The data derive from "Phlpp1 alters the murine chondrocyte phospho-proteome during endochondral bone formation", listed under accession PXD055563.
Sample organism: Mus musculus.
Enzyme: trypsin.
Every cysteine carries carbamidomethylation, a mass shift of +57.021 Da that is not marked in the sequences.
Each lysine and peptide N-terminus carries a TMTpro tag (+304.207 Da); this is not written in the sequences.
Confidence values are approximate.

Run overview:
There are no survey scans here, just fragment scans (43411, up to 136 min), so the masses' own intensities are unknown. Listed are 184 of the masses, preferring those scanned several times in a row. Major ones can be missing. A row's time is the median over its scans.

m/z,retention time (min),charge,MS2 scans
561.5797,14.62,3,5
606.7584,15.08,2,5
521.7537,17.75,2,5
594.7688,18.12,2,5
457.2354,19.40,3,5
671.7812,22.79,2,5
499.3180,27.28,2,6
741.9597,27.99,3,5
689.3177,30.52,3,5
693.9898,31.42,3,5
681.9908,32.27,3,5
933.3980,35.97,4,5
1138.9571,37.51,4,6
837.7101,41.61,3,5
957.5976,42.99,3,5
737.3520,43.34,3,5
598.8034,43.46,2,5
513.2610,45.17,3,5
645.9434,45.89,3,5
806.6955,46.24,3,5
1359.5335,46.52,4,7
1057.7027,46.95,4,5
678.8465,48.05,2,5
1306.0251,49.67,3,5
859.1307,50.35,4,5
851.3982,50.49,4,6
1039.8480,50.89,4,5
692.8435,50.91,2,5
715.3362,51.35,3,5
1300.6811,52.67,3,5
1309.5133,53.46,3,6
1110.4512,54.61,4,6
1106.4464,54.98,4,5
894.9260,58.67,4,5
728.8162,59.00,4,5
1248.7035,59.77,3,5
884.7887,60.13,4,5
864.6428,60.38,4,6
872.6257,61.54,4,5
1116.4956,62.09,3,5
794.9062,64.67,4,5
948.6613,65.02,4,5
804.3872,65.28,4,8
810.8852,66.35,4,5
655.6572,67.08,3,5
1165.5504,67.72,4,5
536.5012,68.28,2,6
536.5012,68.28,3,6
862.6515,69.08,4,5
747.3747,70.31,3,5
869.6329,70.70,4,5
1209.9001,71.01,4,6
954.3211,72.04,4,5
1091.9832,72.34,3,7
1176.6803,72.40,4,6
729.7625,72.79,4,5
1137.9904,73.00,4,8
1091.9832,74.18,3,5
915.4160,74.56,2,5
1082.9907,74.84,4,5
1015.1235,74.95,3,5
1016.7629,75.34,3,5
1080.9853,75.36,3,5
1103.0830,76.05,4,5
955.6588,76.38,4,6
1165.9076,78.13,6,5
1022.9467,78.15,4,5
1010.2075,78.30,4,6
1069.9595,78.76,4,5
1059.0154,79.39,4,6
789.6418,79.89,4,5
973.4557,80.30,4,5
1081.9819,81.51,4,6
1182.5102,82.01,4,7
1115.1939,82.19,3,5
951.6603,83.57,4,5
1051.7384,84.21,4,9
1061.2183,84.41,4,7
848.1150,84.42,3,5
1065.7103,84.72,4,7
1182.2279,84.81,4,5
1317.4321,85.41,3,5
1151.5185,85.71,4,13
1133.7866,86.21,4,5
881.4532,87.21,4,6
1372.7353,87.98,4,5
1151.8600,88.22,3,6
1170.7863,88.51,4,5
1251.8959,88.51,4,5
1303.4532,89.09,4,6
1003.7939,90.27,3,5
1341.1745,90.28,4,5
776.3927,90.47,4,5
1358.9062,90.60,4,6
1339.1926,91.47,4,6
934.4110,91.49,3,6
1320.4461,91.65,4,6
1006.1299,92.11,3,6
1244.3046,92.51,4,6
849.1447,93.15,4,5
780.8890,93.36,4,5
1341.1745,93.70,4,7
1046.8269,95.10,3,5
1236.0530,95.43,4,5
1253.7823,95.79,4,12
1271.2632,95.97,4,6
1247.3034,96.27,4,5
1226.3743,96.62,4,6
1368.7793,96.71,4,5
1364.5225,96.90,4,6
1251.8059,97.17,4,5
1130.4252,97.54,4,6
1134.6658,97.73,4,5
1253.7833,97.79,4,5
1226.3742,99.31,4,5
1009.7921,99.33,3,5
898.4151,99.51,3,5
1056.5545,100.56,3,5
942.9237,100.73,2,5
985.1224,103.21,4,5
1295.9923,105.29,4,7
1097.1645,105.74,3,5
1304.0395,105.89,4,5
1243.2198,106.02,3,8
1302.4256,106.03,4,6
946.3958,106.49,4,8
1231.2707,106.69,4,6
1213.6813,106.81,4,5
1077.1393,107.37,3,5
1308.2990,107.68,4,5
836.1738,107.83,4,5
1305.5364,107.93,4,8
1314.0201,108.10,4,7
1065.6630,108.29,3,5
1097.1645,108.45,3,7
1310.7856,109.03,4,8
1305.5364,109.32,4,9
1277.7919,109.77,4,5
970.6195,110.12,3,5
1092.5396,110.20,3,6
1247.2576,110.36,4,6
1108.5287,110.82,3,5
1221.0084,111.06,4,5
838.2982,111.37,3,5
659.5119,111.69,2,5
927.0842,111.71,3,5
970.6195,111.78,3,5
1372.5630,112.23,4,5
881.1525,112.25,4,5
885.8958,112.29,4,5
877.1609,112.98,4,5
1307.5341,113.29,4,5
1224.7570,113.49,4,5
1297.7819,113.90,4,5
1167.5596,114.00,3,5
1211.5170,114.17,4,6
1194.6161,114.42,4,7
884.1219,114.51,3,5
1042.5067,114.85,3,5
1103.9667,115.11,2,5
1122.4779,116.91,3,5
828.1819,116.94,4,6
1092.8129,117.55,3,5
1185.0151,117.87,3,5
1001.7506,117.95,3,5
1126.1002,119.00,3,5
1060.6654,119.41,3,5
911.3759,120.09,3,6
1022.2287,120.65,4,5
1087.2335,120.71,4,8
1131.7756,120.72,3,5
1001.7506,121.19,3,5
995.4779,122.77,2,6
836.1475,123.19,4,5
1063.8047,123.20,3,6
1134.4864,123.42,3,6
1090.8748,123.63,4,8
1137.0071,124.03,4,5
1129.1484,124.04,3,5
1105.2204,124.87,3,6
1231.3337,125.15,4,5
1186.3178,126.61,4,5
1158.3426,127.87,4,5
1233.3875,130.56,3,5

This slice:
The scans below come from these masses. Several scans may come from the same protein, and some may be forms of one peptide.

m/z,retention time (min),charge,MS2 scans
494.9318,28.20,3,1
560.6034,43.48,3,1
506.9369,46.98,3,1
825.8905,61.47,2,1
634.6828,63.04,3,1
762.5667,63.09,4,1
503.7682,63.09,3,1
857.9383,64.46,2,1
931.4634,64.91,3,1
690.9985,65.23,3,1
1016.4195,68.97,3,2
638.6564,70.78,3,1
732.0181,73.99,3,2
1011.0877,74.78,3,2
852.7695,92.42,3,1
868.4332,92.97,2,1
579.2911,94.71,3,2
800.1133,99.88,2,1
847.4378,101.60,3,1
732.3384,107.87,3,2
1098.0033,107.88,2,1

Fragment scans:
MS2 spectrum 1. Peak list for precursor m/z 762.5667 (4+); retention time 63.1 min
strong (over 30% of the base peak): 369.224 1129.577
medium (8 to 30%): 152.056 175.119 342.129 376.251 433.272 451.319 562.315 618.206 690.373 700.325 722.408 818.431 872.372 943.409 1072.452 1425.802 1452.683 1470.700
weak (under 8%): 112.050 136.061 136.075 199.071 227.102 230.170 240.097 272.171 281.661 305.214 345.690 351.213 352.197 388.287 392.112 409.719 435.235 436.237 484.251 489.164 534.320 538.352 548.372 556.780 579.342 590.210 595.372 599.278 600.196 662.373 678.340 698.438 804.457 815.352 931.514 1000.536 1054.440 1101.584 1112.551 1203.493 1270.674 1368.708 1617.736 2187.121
Possible peptides:
1. AGEQQLS[Phospho]EPEDM[Oxidation]EMEAGDTDDPPR, probability 98%
Source protein: Ubiquitin carboxyl-terminal hydrolase 7 (Usp7, Q6A4J8)
Peaks accounted for: 175.119 -> y1, 227.102 -> internal EP, 272.171 -> y2, 305.214 -> whole tag, 342.129 -> internal PED, 351.213 -> y3-H2O, 352.197 -> y3-NH3, 369.224 -> y3, 376.251 -> b1, 392.112 -> internal EDM[Oxidation], 433.272 -> b2, 484.251 -> y4, 489.164 -> internal PEDM[Oxidation], 534.320 -> a3, 562.315 -> b3, 599.278 -> y5, 618.206 -> internal PEDM[Oxidation]E, 690.373 -> b4, 700.325 -> y6, 815.352 -> y7, 818.431 -> b5, 872.372 -> y8, 931.514 -> b6, 943.409 -> y9, 1000.536 -> b7-H3PO4, 1054.440 -> y10-H2O, 1072.452 -> y10, 1129.577 -> b8-H3PO4, 1203.493 -> y11, 1470.700 -> b11-H3PO4, 1617.736 -> b12-H3PO4

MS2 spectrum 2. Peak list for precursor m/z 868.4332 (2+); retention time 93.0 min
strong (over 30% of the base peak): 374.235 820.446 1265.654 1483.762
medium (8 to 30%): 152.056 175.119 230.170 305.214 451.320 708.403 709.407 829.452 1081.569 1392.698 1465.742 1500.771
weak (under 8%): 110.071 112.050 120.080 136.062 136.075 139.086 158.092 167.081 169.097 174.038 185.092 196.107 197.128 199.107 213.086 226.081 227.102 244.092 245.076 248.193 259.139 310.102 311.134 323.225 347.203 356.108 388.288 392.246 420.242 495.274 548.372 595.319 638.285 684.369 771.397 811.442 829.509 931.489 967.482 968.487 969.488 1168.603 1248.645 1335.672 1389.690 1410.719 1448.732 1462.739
Possible peptides:
1. S[Phospho]PSLGSDLTFATR, probability 60%
2. SPS[Phospho]LGSDLTFATR, probability 25%
Source protein: Beta-2-syntrophin (Sntb2, Q61235)
Peaks accounted for (first sequence): 120.080 -> immonium F, 158.092 -> y1-NH3, 175.119 -> y1, 259.139 -> y2-NH3, 305.214 -> whole tag, 347.203 -> y3, 595.319 -> y5, 638.285 -> b3-H2O, 708.403 -> y6, 967.482 -> y9

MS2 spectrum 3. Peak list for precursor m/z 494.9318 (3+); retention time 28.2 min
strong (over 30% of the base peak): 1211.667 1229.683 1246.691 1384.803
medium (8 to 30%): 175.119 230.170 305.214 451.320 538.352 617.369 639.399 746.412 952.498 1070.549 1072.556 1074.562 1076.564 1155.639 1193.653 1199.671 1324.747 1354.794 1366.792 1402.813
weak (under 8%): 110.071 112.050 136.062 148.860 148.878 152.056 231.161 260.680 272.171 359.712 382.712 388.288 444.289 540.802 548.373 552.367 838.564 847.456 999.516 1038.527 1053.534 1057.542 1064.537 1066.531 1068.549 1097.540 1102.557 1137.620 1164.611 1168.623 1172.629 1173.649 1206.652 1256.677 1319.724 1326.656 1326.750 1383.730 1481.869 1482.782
Possible peptides:
1. RSS[Phospho]ETSK, probability 55%
2. RS[Phospho]SETSK, probability 30%
Source protein: N-acylneuraminate cytidylyltransferase (Cmas, Q99KK2)
Peaks accounted for (first sequence): 231.161 -> b1²⁺, 305.214 -> whole tag, 451.320 -> y1, 538.352 -> y2, 617.369 -> b3-H3PO4, 639.399 -> y3, 746.412 -> b4-H3PO4, 847.456 -> b5-H3PO4, 1482.782 -> precursor

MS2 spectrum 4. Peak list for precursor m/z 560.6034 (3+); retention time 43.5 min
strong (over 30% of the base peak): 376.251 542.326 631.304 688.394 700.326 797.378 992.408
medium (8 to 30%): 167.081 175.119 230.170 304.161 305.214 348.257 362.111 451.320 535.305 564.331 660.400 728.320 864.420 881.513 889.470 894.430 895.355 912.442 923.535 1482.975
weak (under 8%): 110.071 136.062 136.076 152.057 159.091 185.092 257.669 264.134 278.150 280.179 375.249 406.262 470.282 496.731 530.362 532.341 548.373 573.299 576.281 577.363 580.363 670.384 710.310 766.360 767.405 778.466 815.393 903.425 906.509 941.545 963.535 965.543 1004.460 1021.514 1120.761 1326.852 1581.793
Possible peptides:
1. APSQPPS[Phospho]PTEER, probability 99%
Source protein: Gem-associated protein 5 (Gemin5, Q8BX17)
Peaks accounted for: 167.081 -> internal PS-H2O, 175.119 -> y1, 185.092 -> internal PS, 304.161 -> y2, 305.214 -> whole tag, 348.257 -> a1, 362.111 -> internal PPS[Phospho], 376.251 -> b1, 532.341 -> a3, 542.326 -> b3-H2O, 631.304 -> y5, 660.400 -> a4, 670.384 -> b4-H2O, 688.394 -> b4, 700.326 -> y6-H3PO4, 797.378 -> y7-H3PO4, 894.430 -> y8-H3PO4, 895.355 -> y7, 992.408 -> y8

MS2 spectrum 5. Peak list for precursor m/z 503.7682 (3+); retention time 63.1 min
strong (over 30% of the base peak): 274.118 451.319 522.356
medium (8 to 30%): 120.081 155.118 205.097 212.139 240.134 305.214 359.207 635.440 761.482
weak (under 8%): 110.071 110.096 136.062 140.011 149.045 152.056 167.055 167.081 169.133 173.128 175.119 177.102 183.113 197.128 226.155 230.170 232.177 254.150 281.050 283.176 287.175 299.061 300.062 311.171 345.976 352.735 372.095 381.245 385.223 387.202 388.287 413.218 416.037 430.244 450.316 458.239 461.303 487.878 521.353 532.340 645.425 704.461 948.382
Possible peptides: unknown

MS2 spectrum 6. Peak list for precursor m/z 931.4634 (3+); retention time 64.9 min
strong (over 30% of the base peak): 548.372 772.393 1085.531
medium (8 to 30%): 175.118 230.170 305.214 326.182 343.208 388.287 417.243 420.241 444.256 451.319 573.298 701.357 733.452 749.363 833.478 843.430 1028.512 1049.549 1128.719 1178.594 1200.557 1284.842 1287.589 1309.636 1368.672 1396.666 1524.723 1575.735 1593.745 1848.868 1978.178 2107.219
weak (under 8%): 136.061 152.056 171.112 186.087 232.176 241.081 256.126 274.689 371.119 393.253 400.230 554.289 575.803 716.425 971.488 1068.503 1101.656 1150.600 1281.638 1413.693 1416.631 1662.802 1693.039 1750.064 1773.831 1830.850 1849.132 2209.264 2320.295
Possible peptides:
1. RLSGDSEEMSQS[Phospho]PTGLGQPK, probability 98%
Source protein: Bromodomain adjacent to zinc finger domain protein 2A (Baz2a, Q91YE5)
Peaks accounted for: 256.126 -> internal PTG, 274.689 -> y2²⁺, 305.214 -> whole tag, 417.243 -> b5²⁺, 451.319 -> y1, 548.372 -> y2, 554.289 -> internal PTGLGQ, 716.425 -> y4-NH3, 733.452 -> y4, 833.478 -> b5, 1049.549 -> b7, 1101.656 -> y8, 1150.600 -> a8, 1178.594 -> b8, 1281.638 -> a9, 1309.636 -> b9, 1368.672 -> a10, 1396.666 -> b10, 1524.723 -> b11, 1593.745 -> b12-H3PO4, 1848.868 -> b15-H3PO4

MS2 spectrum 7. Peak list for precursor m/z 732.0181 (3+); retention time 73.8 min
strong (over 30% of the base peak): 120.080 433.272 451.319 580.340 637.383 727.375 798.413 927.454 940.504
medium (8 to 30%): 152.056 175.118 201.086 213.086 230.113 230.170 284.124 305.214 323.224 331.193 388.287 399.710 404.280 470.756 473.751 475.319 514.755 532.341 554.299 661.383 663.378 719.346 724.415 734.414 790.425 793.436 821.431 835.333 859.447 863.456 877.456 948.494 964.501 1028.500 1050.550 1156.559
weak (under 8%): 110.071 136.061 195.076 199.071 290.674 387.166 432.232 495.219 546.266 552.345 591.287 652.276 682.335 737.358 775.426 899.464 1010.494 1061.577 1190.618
Possible peptides:
1. QFM[Oxidation]AETQFS[Phospho]SGEK, probability 98%
Source protein: Caprin-1 (Caprin1, Q60865)
Peaks accounted for: 120.080 -> immonium F, 201.086 -> internal AE, 230.113 -> internal TQ, 305.214 -> whole tag, 433.272 -> b1, 451.319 -> y1, 470.756 -> y6-H3PO4²⁺, 552.345 -> a2, 580.340 -> b2, 637.383 -> y3, 663.378 -> b3-CH4SO, 724.415 -> y4, 727.375 -> b3, 734.414 -> b4-CH4SO, 793.436 -> y5-H3PO4, 798.413 -> b4, 863.456 -> b5-CH4SO, 899.464 -> a5, 927.454 -> b5, 940.504 -> y6-H3PO4, 964.501 -> b6-CH4SO, 1010.494 -> b6-H2O, 1028.500 -> b6, 1156.559 -> b7

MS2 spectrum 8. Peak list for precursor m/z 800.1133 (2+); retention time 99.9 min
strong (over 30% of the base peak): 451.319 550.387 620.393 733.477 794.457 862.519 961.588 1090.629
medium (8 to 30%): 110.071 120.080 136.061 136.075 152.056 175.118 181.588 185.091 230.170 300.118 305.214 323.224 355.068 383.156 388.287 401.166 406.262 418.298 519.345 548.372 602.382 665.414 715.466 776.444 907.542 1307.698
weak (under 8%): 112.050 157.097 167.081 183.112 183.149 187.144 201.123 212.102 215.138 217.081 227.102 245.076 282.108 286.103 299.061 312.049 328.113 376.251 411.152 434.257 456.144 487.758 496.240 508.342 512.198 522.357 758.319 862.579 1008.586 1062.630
Possible peptides: no confident match

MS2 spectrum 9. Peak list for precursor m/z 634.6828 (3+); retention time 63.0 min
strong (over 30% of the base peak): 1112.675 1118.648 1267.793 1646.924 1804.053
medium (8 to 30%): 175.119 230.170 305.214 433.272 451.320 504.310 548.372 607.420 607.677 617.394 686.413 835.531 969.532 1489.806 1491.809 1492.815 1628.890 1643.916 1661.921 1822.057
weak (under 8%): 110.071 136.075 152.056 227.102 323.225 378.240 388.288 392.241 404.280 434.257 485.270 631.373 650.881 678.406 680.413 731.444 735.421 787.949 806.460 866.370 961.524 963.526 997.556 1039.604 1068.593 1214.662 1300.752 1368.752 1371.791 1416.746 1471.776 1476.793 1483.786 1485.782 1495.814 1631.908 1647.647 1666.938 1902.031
Possible peptides:
1. QALS[Phospho]PADVEKR, probability 99%
Source protein: Homeobox protein MOX-2 (Meox2, P32443)
Peaks accounted for: 175.119 -> y1, 305.214 -> whole tag, 433.272 -> b1, 504.310 -> b2, 607.420 -> y2, 617.394 -> b3, 650.881 -> y9-H3PO4²⁺, 686.413 -> b4-H3PO4, 835.531 -> y4, 969.532 -> b7-H3PO4, 1068.593 -> b8-H3PO4, 1118.648 -> y7, 1300.752 -> y9-H3PO4, 1371.791 -> y10-H3PO4, 1902.031 -> precursor

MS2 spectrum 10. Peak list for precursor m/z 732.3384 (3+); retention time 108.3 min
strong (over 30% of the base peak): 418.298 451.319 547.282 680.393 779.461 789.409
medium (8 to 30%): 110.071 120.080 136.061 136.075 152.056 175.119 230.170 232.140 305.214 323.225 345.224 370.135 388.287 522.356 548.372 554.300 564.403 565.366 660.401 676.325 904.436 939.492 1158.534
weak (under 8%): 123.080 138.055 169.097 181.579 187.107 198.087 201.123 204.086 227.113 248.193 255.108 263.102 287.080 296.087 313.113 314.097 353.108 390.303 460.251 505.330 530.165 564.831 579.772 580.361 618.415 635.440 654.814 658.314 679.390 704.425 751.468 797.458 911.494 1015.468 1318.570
Possible peptides:
1. LFDVCGS[Phospho]QDLESDLGR, probability 99%
Source protein: DNA repair protein RAD50 (Rad50, P70388)
Peaks accounted for: 120.080 -> immonium F, 175.119 -> y1, 232.140 -> y2, 263.102 -> internal FD, 305.214 -> whole tag, 345.224 -> y3, 390.303 -> a1, 418.298 -> b1, 460.251 -> y4, 547.282 -> y5, 565.366 -> b2, 579.772 -> y11-H3PO4²⁺, 658.314 -> y6-H2O, 676.325 -> y6, 680.393 -> b3, 751.468 -> a4, 779.461 -> b4, 789.409 -> y7, 904.436 -> y8, 911.494 -> a5, 939.492 -> b5, 1015.468 -> y9-NH3, 1158.534 -> y11-H3PO4, 1318.570 -> y12-H3PO4

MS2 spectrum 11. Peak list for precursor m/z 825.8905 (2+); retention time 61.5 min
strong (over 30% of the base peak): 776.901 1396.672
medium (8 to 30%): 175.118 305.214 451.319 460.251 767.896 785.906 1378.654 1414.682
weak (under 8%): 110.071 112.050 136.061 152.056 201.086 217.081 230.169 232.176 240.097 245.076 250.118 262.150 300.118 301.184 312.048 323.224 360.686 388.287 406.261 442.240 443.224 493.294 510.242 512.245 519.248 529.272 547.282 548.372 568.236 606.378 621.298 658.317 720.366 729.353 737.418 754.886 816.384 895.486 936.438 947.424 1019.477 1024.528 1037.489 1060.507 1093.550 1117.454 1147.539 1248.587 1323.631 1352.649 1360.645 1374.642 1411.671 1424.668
Possible peptides:
1. TSLMSAES[Phospho]PTSR, probability 99%
Source protein: Presenilin-2 (Psen2, Q61144)
Peaks accounted for: 175.118 -> y1, 262.150 -> y2, 305.214 -> whole tag, 406.261 -> b1, 442.240 -> y4-H2O, 443.224 -> y4-NH3, 460.251 -> y4, 493.294 -> b2, 529.272 -> y5-H3PO4, 606.378 -> b3, 658.317 -> y6-H3PO4, 729.353 -> y7-H3PO4, 737.418 -> b4, 776.901 -> precursor-H3PO4²⁺, 816.384 -> y8-H3PO4, 895.486 -> b6, 947.424 -> y9-H3PO4, 1024.528 -> b7, 1060.507 -> y10-H3PO4, 1093.550 -> b8-H3PO4, 1147.539 -> y11-H3PO4

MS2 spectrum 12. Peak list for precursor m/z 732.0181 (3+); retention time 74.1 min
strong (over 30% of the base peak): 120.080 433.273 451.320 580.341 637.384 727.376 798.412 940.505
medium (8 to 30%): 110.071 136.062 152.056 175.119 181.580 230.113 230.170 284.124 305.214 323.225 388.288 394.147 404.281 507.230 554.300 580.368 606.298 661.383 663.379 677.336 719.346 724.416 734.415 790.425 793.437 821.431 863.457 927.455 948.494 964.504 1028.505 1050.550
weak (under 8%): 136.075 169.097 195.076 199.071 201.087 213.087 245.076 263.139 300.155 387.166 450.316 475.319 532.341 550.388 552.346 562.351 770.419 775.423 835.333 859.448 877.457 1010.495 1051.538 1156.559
Same precursor as scan 7 and at about the same time. Shared peaks include that scan's b3, b4, b5, b6, b7, y1, y3 and y4.
Possible peptides:
1. QFM[Oxidation]AETQFS[Phospho]SGEK, probability 98%
Source protein: Caprin-1 (Caprin1, Q60865)
Peaks accounted for: 120.080 -> immonium F, 201.087 -> internal AE, 230.113 -> internal TQ, 305.214 -> whole tag, 433.273 -> b1, 451.320 -> y1, 552.346 -> a2, 562.351 -> y2-H2O, 580.341 -> b2, 580.368 -> y2, 637.384 -> y3, 663.379 -> b3-CH4SO, 724.416 -> y4, 727.376 -> b3, 734.415 -> b4-CH4SO, 770.419 -> a4, 793.437 -> y5-H3PO4, 798.412 -> b4, 863.457 -> b5-CH4SO, 927.455 -> b5, 940.505 -> y6-H3PO4, 964.504 -> b6-CH4SO, 1010.495 -> b6-H2O, 1028.505 -> b6, 1156.559 -> b7

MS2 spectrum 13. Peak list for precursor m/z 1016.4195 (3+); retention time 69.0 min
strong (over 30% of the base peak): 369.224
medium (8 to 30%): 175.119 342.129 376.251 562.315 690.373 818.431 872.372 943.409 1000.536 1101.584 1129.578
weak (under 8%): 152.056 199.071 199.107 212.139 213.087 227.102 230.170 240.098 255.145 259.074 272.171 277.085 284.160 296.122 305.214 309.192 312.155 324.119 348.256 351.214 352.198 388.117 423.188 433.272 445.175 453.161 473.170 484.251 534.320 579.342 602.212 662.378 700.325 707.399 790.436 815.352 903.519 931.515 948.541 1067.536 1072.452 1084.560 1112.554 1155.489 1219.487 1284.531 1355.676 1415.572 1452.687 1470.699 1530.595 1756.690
The same neutral mass as scan 1, at another charge, but 6 min later. A modification may sit on another residue here, which would move the fragments between the two sites. Recurring here: that scan's y2, y3, y4, y6, y7, y8, y9 and y10.
Possible peptides:
1. AGEQQLS[Phospho]EPEDMEM[Oxidation]EAGDTDDPPR, probability 95%
Source protein: Ubiquitin carboxyl-terminal hydrolase 7 (Usp7, Q6A4J8)
Peaks accounted for: 175.119 -> y1, 199.107 -> internal EP-CO, 213.087 -> internal DP, 227.102 -> internal EP, 255.145 -> y2-NH3, 259.074 -> internal EM[Oxidation]-H2O, 272.171 -> y2, 277.085 -> internal EM[Oxidation], 305.214 -> whole tag, 324.119 -> internal PED-H2O, 342.129 -> internal PED, 348.256 -> a1, 351.214 -> y3-H2O, 352.198 -> y3-NH3, 369.224 -> y3, 376.251 -> b1, 433.272 -> b2, 473.170 -> internal PEDM, 484.251 -> y4, 534.320 -> a3, 562.315 -> b3, 602.212 -> internal PEDME, 662.378 -> a4, 690.373 -> b4, 700.325 -> y6, 790.436 -> a5, 815.352 -> y7, 818.431 -> b5, 872.372 -> y8, 903.519 -> a6, 931.515 -> b6, 943.409 -> y9, 1000.536 -> b7-H3PO4, 1072.452 -> y10, 1129.578 -> b8-H3PO4, 1155.489 -> y11-CH4SO, 1219.487 -> y11, 1284.531 -> y12-CH4SO, 1355.676 -> b10-H3PO4, 1415.572 -> y13-CH4SO, 1470.699 -> b11-H3PO4, 1530.595 -> y14-CH4SO, 1756.690 -> y16-CH4SO

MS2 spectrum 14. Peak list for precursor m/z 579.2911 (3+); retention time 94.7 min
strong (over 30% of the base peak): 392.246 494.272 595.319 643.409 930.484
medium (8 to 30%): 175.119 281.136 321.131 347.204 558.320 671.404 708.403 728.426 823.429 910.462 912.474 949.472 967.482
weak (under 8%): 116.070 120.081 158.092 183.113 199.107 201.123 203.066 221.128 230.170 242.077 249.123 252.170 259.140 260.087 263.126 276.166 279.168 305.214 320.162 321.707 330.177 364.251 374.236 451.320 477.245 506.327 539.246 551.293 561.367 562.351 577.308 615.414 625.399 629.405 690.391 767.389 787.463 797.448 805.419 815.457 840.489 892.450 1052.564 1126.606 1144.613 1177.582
Possible peptides:
1. SPS[Phospho]LGSDLTFATR, probability 95%
Source protein: Beta-2-syntrophin (Sntb2, Q61235)
Peaks accounted for: 120.081 -> immonium F, 158.092 -> y1-NH3, 175.119 -> y1, 203.066 -> internal SD, 221.128 -> internal TF-CO, 242.077 -> internal GSD-H2O, 249.123 -> internal TF, 259.140 -> y2-NH3, 260.087 -> internal GSD, 276.166 -> y2, 305.214 -> whole tag, 320.162 -> internal TFA, 330.177 -> y3-NH3, 347.204 -> y3, 364.251 -> a1, 392.246 -> b1, 477.245 -> y4-NH3, 494.272 -> y4, 558.320 -> b3-H3PO4, 577.308 -> y5-H2O, 595.319 -> y5, 671.404 -> b4-H3PO4, 690.391 -> y6-H2O, 708.403 -> y6, 728.426 -> b5-H3PO4, 805.419 -> y7-H2O, 815.457 -> b6-H3PO4, 823.429 -> y7, 892.450 -> y8-H2O, 910.462 -> y8, 930.484 -> b7-H3PO4, 949.472 -> y9-H2O, 967.482 -> y9, 1144.613 -> b9-H3PO4

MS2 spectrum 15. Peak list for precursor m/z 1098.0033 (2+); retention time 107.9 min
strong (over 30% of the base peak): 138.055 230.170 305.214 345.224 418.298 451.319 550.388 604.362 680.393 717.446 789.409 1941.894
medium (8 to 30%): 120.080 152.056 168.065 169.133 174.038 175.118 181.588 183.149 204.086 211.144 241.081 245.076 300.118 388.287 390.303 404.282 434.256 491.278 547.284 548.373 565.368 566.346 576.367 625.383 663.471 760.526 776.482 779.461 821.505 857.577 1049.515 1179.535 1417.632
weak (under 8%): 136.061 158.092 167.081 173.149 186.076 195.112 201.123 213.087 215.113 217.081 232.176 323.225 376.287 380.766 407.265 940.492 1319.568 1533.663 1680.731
Same neutral mass as scan 10, in a different charge state and at about the same time. The peaks in common include that scan's b1, b2, b3, b4, y1, y3, y5 and y7.
Possible peptides:
1. LFDVCGS[Phospho]QDLESDLGR, probability 99%
Source protein: DNA repair protein RAD50 (Rad50, P70388)
Peaks accounted for: 120.080 -> immonium F, 158.092 -> y1-NH3, 175.118 -> y1, 215.113 -> y2-NH3, 305.214 -> whole tag, 345.224 -> y3, 390.303 -> a1, 418.298 -> b1, 547.284 -> y5, 565.368 -> b2, 680.393 -> b3, 779.461 -> b4, 789.409 -> y7, 1417.632 -> y13-H3PO4

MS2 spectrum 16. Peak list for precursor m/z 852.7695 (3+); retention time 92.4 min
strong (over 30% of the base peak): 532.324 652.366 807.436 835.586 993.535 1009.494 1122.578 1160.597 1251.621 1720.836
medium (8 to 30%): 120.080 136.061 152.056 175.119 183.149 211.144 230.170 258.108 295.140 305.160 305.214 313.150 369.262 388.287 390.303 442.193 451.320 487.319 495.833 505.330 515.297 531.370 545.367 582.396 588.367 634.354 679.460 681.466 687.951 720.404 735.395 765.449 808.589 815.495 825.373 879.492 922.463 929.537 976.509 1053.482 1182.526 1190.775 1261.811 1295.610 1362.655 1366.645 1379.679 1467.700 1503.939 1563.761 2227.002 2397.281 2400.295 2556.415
Possible peptides:
1. ISM[Oxidation]INNPSQEISDSSTPIFR, probability 99%
Source protein: UDP-glucose:glycoprotein glucosyltransferase 1 (Uggt1, Q6P5E4)
Peaks accounted for: 120.080 -> immonium F, 175.119 -> y1, 183.149 -> internal PI-CO, 211.144 -> internal PI, 258.108 -> internal QE, 295.140 -> internal PSQ-H2O, 305.160 -> y2-NH3, 305.214 -> whole tag, 313.150 -> internal PSQ, 390.303 -> a1, 442.193 -> internal PSQE, 487.319 -> b2-H2O, 505.330 -> b2, 515.297 -> y4-NH3, 532.324 -> y4, 588.367 -> b3-CH4SO, 634.354 -> b3-H2O, 652.366 -> b3, 720.404 -> y6, 765.449 -> b4, 807.436 -> y7, 815.495 -> b5-CH4SO, 879.492 -> b5, 922.463 -> y8, 929.537 -> b6-CH4SO, 976.509 -> b6-NH3, 993.535 -> b6, 1009.494 -> y9, 1122.578 -> y10, 1160.597 -> b8-NH3, 1251.621 -> y11, 1362.655 -> y12-NH3, 1379.679 -> y12, 1563.761 -> y14
Probably co-isolated: KVPGVTAIELDEDTGTFR/3 at m/z 852.81, with 825.373 -> y7, 1053.482 -> y9, 1182.526 -> y10, 1190.775 -> b6, 1261.811 -> b7, 1295.610 -> y11, 1366.645 -> y12, 1467.700 -> y13, 1503.939 -> b9, 1720.836 -> y16

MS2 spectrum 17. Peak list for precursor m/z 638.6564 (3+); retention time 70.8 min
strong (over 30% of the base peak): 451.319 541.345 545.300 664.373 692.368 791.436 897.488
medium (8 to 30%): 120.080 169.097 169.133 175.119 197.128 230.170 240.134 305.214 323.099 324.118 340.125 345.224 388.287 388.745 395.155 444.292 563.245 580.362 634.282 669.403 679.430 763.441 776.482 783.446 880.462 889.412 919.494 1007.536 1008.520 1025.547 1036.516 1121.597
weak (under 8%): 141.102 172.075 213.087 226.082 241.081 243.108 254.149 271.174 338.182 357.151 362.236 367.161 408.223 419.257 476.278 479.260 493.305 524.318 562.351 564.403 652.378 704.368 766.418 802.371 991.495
Possible peptides:
1. GGGS[Phospho]FVQNNQPVGLR, probability 99%
Source protein: Kinesin-1 heavy chain (Kif5b, Q61768)
Peaks accounted for: 120.080 -> immonium F, 169.133 -> internal PV-CO, 175.119 -> y1, 197.128 -> internal PV, 243.108 -> internal QN, 254.149 -> internal PVG, 271.174 -> y5²⁺, 305.214 -> whole tag, 345.224 -> y3, 357.151 -> internal QNN, 362.236 -> b1, 419.257 -> b2, 444.292 -> y4, 476.278 -> b3, 524.318 -> y5-NH3, 541.345 -> y5, 545.300 -> b4-H3PO4, 652.378 -> y6-NH3, 669.403 -> y6, 692.368 -> b5-H3PO4, 766.418 -> y7-NH3, 783.446 -> y7, 791.436 -> b6-H3PO4, 880.462 -> y8-NH3, 889.412 -> b6, 897.488 -> y8, 919.494 -> b7-H3PO4, 1008.520 -> y9-NH3, 1025.547 -> y9

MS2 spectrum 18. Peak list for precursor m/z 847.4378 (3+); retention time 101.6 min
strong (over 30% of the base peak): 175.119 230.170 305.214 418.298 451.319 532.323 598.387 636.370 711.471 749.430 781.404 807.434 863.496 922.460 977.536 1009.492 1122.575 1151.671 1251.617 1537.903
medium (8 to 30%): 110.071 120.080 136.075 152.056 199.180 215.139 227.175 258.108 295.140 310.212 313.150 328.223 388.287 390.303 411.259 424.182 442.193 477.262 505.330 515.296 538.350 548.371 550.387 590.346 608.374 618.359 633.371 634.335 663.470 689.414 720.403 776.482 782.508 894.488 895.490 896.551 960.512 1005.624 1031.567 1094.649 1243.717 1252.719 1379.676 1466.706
Against scan 16, the neutral mass is about 16.00 Da lighter. The peaks in common include that scan's y4, y6, y7, y8, y9, y10, y11 and y12. Shifted by that mass: scan 16's b3 to 636.370, b5 to 863.496, b6 to 977.536.
Possible peptides:
1. ISMINNPSQEISDSSTPIFR, probability 99%
Source protein: UDP-glucose:glycoprotein glucosyltransferase 1 (Uggt1, Q6P5E4)
Peaks accounted for: 120.080 -> immonium F, 175.119 -> y1, 258.108 -> internal QE, 295.140 -> internal PSQ-H2O, 305.214 -> whole tag, 313.150 -> internal PSQ, 390.303 -> a1, 418.298 -> b1, 442.193 -> internal PSQE, 505.330 -> b2, 515.296 -> y4-NH3, 532.323 -> y4, 608.374 -> a3, 618.359 -> b3-H2O, 633.371 -> y5, 636.370 -> b3, 720.403 -> y6, 807.434 -> y7, 863.496 -> b5, 922.460 -> y8, 960.512 -> b6-NH3, 977.536 -> b6, 1009.492 -> y9, 1122.575 -> y10, 1251.617 -> y11, 1379.676 -> y12, 1466.706 -> y13
Probably co-isolated: GDLVGGLDIVK/2 at m/z 847.52, with 451.319 -> y1, 477.262 -> b2, 550.387 -> y2, 590.346 -> b3, 663.470 -> y3, 689.414 -> b4, 1005.624 -> y7, 1031.567 -> b8, 1243.717 -> b10

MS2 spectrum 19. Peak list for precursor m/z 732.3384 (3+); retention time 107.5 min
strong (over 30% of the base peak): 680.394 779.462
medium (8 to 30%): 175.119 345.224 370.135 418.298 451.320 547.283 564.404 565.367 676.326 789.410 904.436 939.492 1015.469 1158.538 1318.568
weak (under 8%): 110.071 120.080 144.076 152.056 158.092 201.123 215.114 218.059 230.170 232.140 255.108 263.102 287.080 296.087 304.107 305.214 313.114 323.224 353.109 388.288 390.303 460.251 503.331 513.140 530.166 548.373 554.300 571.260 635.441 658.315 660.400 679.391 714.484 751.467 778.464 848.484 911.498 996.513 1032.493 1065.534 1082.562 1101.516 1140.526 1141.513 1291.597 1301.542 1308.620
Same precursor as scan 10. The peaks in common include scan 10's y1, y2, y3, y4, y5, y6, y7 and y8.
Possible peptides:
1. LFDVCGS[Phospho]QDLESDLGR, probability 99%
Source protein: DNA repair protein RAD50 (Rad50, P70388)
Peaks accounted for: 120.080 -> immonium F, 158.092 -> y1-NH3, 175.119 -> y1, 215.114 -> y2-NH3, 218.059 -> internal CG, 232.140 -> y2, 263.102 -> internal FD, 305.214 -> whole tag, 345.224 -> y3, 390.303 -> a1, 418.298 -> b1, 460.251 -> y4, 547.283 -> y5, 565.367 -> b2, 658.315 -> y6-H2O, 676.326 -> y6, 680.394 -> b3, 751.467 -> a4, 779.462 -> b4, 789.410 -> y7, 904.436 -> y8, 911.498 -> a5, 939.492 -> b5, 996.513 -> b6, 1015.469 -> y9-NH3, 1032.493 -> y9, 1065.534 -> b7-H3PO4, 1101.516 -> y10-H3PO4, 1158.538 -> y11-H3PO4, 1308.620 -> b9-H3PO4, 1318.568 -> y12-H3PO4

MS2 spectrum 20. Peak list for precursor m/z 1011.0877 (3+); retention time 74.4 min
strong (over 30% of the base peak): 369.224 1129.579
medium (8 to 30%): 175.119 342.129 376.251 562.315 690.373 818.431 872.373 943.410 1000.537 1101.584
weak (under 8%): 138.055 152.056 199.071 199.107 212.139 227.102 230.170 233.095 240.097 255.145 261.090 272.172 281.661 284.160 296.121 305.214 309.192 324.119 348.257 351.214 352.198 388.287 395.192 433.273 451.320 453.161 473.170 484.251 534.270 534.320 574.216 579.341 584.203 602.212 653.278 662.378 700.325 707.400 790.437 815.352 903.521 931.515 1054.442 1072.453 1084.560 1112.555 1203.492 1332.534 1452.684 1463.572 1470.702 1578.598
Compared with scan 13, the neutral mass is about 16.00 Da lighter. Recurring here: that scan's y2, y3, y4, y6, y7, y8, y9 and y10. Shifted by that mass: that scan's y11 to 1203.492.
Possible peptides:
1. AGEQQLS[Phospho]EPEDMEMEAGDTDDPPR, probability 99%
Source protein: Ubiquitin carboxyl-terminal hydrolase 7 (Usp7, Q6A4J8)
Peaks accounted for: 175.119 -> y1, 199.107 -> internal EP-CO, 227.102 -> internal EP, 233.095 -> internal ME-CO, 255.145 -> y2-NH3, 261.090 -> internal ME, 272.172 -> y2, 305.214 -> whole tag, 324.119 -> internal PED-H2O, 342.129 -> internal PED, 348.257 -> a1, 351.214 -> y3-H2O, 352.198 -> y3-NH3, 369.224 -> y3, 376.251 -> b1, 433.273 -> b2, 473.170 -> internal PEDM, 484.251 -> y4, 534.320 -> a3, 562.315 -> b3, 602.212 -> internal PEDME, 662.378 -> a4, 690.373 -> b4, 700.325 -> y6, 790.437 -> a5, 815.352 -> y7, 818.431 -> b5, 872.373 -> y8, 903.521 -> a6, 931.515 -> b6, 943.410 -> y9, 1000.537 -> b7-H3PO4, 1054.442 -> y10-H2O, 1072.453 -> y10, 1129.579 -> b8-H3PO4, 1203.492 -> y11, 1332.534 -> y12, 1463.572 -> y13, 1470.702 -> b11-H3PO4, 1578.598 -> y14

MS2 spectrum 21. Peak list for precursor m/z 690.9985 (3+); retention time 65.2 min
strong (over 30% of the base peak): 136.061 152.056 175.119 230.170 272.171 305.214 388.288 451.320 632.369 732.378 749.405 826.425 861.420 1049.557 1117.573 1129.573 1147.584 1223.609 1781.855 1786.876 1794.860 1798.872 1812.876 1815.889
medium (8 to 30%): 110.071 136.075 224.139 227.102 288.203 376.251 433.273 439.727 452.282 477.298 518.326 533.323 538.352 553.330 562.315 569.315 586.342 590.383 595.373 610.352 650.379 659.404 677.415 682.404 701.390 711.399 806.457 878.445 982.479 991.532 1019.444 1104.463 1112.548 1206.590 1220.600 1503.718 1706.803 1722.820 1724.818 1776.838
Possible peptides:
1. FTGTDSS[Phospho]IEYSARPR, probability 60%
2. FTGTDS[Phospho]SIEYSARPR, probability 40%
Source protein: Sorting nexin-16 (Snx16, Q8C080)
Peaks accounted for (first sequence): 136.075 -> immonium Y, 175.119 -> y1, 272.171 -> y2, 305.214 -> whole tag, 439.727 -> y7²⁺, 452.282 -> b1, 553.330 -> b2, 569.315 -> y5-NH3, 586.342 -> y5, 610.352 -> b3, 711.399 -> b4, 732.378 -> y6-NH3, 749.405 -> y6, 826.425 -> b5, 861.420 -> y7-NH3, 878.445 -> y7, 982.479 -> b7-H3PO4, 991.532 -> y8, 1147.584 -> y10-H3PO4

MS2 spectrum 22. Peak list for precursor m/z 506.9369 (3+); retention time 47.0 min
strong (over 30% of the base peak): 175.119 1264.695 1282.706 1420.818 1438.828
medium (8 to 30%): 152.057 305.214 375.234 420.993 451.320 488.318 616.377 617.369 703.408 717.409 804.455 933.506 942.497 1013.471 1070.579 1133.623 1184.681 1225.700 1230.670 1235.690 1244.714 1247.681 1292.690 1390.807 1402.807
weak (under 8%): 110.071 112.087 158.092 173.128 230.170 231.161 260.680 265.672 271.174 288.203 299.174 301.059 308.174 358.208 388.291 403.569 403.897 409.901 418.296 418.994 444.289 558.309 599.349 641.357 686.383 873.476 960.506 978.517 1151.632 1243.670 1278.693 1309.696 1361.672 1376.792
Possible peptides:
1. RS[Phospho]STSQISLR, probability 70%
2. RSS[Phospho]TSQISLR, probability 25%
Source protein: Pecanex-like protein 1 (Pcnx1, Q9QYC1)
Peaks accounted for (first sequence): 112.087 -> immonium R-NH3, 158.092 -> y1-NH3, 175.119 -> y1, 231.161 -> b1²⁺, 265.672 -> b2-H3PO4²⁺, 271.174 -> y2-NH3, 288.203 -> y2, 305.214 -> whole tag, 358.208 -> y3-NH3, 375.234 -> y3, 488.318 -> y4, 599.349 -> y5-NH3, 616.377 -> y5, 617.369 -> b3-H3PO4, 686.383 -> y6-NH3, 703.408 -> y6, 804.455 -> y7, 873.476 -> y8-H2O, 933.506 -> b6-H3PO4, 960.506 -> y9-H3PO4, 1013.471 -> b6-H2O, 1133.623 -> b8-H3PO4

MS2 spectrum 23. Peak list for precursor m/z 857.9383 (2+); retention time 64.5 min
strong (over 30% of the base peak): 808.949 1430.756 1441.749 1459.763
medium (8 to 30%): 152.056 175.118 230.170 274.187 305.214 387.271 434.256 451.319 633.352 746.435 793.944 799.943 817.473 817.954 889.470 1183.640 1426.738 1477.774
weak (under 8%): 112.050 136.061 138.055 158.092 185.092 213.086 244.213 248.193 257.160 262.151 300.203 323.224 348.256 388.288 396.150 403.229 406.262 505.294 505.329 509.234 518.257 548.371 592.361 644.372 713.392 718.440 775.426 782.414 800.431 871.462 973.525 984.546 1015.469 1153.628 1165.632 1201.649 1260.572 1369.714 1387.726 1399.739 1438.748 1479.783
Possible peptides:
1. EAQLASS[Phospho]QEIVR, probability 90%
2. EAQLAS[Phospho]SQEIVR, probability 5%
Source protein: DNA repair protein RAD50 (Rad50, P70388)
Peaks accounted for (first sequence): 158.092 -> y1-NH3, 175.118 -> y1, 257.160 -> y2-NH3, 274.187 -> y2, 305.214 -> whole tag, 387.271 -> y3, 406.262 -> a1, 434.256 -> b1, 505.294 -> b2, 633.352 -> b3, 644.372 -> y5, 713.392 -> y6-H3PO4, 718.440 -> a4, 746.435 -> b4, 800.431 -> y7-H3PO4, 808.949 -> precursor-H3PO4²⁺, 817.473 -> b5, 871.462 -> y8-H3PO4, 973.525 -> b7-H3PO4, 984.546 -> y9-H3PO4, 1183.640 -> y11-H3PO4

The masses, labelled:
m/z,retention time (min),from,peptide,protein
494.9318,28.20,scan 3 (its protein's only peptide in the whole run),RSS[Phospho]ETSK (site uncertain),Cmas (rests on one peptide)
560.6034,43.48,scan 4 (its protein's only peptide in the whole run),APSQPPS[Phospho]PTEER,Gemin5 (rests on one peptide)
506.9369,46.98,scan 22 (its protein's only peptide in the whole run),RS[Phospho]STSQISLR (site uncertain),Pcnx1 (rests on one peptide)
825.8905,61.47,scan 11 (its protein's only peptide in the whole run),TSLMSAES[Phospho]PTSR,Psen2 (rests on one peptide)
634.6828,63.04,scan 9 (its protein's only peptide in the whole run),QALS[Phospho]PADVEKR,Meox2 (rests on one peptide)
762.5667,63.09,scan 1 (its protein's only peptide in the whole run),AGEQQLS[Phospho]EPEDM[Oxidation]EMEAGDTDDPPR,Usp7 (rests on one peptide)
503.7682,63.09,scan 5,unknown,-
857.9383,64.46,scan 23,EAQLASS[Phospho]QEIVR (site uncertain),Rad50
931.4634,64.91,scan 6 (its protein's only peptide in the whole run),RLSGDSEEMSQS[Phospho]PTGLGQPK,Baz2a (rests on one peptide)
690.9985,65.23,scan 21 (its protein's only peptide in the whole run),FTGTDSS[Phospho]IEYSARPR (site uncertain),Snx16 (rests on one peptide)
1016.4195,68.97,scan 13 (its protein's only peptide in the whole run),AGEQQLS[Phospho]EPEDMEM[Oxidation]EAGDTDDPPR,Usp7 (rests on one peptide)
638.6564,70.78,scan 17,GGGS[Phospho]FVQNNQPVGLR,Kif5b
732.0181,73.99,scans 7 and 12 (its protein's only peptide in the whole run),QFM[Oxidation]AETQFS[Phospho]SGEK,Caprin1 (rests on one peptide)
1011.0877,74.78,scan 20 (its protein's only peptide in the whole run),AGEQQLS[Phospho]EPEDMEMEAGDTDDPPR,Usp7 (rests on one peptide)
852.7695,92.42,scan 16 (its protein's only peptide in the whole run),ISM[Oxidation]INNPSQEISDSSTPIFR,Uggt1 (rests on one peptide)
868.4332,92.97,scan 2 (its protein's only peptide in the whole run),S[Phospho]PSLGSDLTFATR (site uncertain),Sntb2 (rests on one peptide)
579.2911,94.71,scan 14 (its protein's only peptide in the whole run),SPS[Phospho]LGSDLTFATR,Sntb2 (rests on one peptide)
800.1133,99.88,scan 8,unknown,-
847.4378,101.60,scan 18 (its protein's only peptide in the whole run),ISMINNPSQEISDSSTPIFR,Uggt1 (rests on one peptide)
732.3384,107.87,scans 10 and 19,LFDVCGS[Phospho]QDLESDLGR,Rad50
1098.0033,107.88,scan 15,LFDVCGS[Phospho]QDLESDLGR,Rad50

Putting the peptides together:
- Scans 10, 15, 19 and 23: 2 peptides of DNA repair protein RAD50 (Rad50, P70388). These scans cover residues 231-242 and 629-644 of its 1312 residues.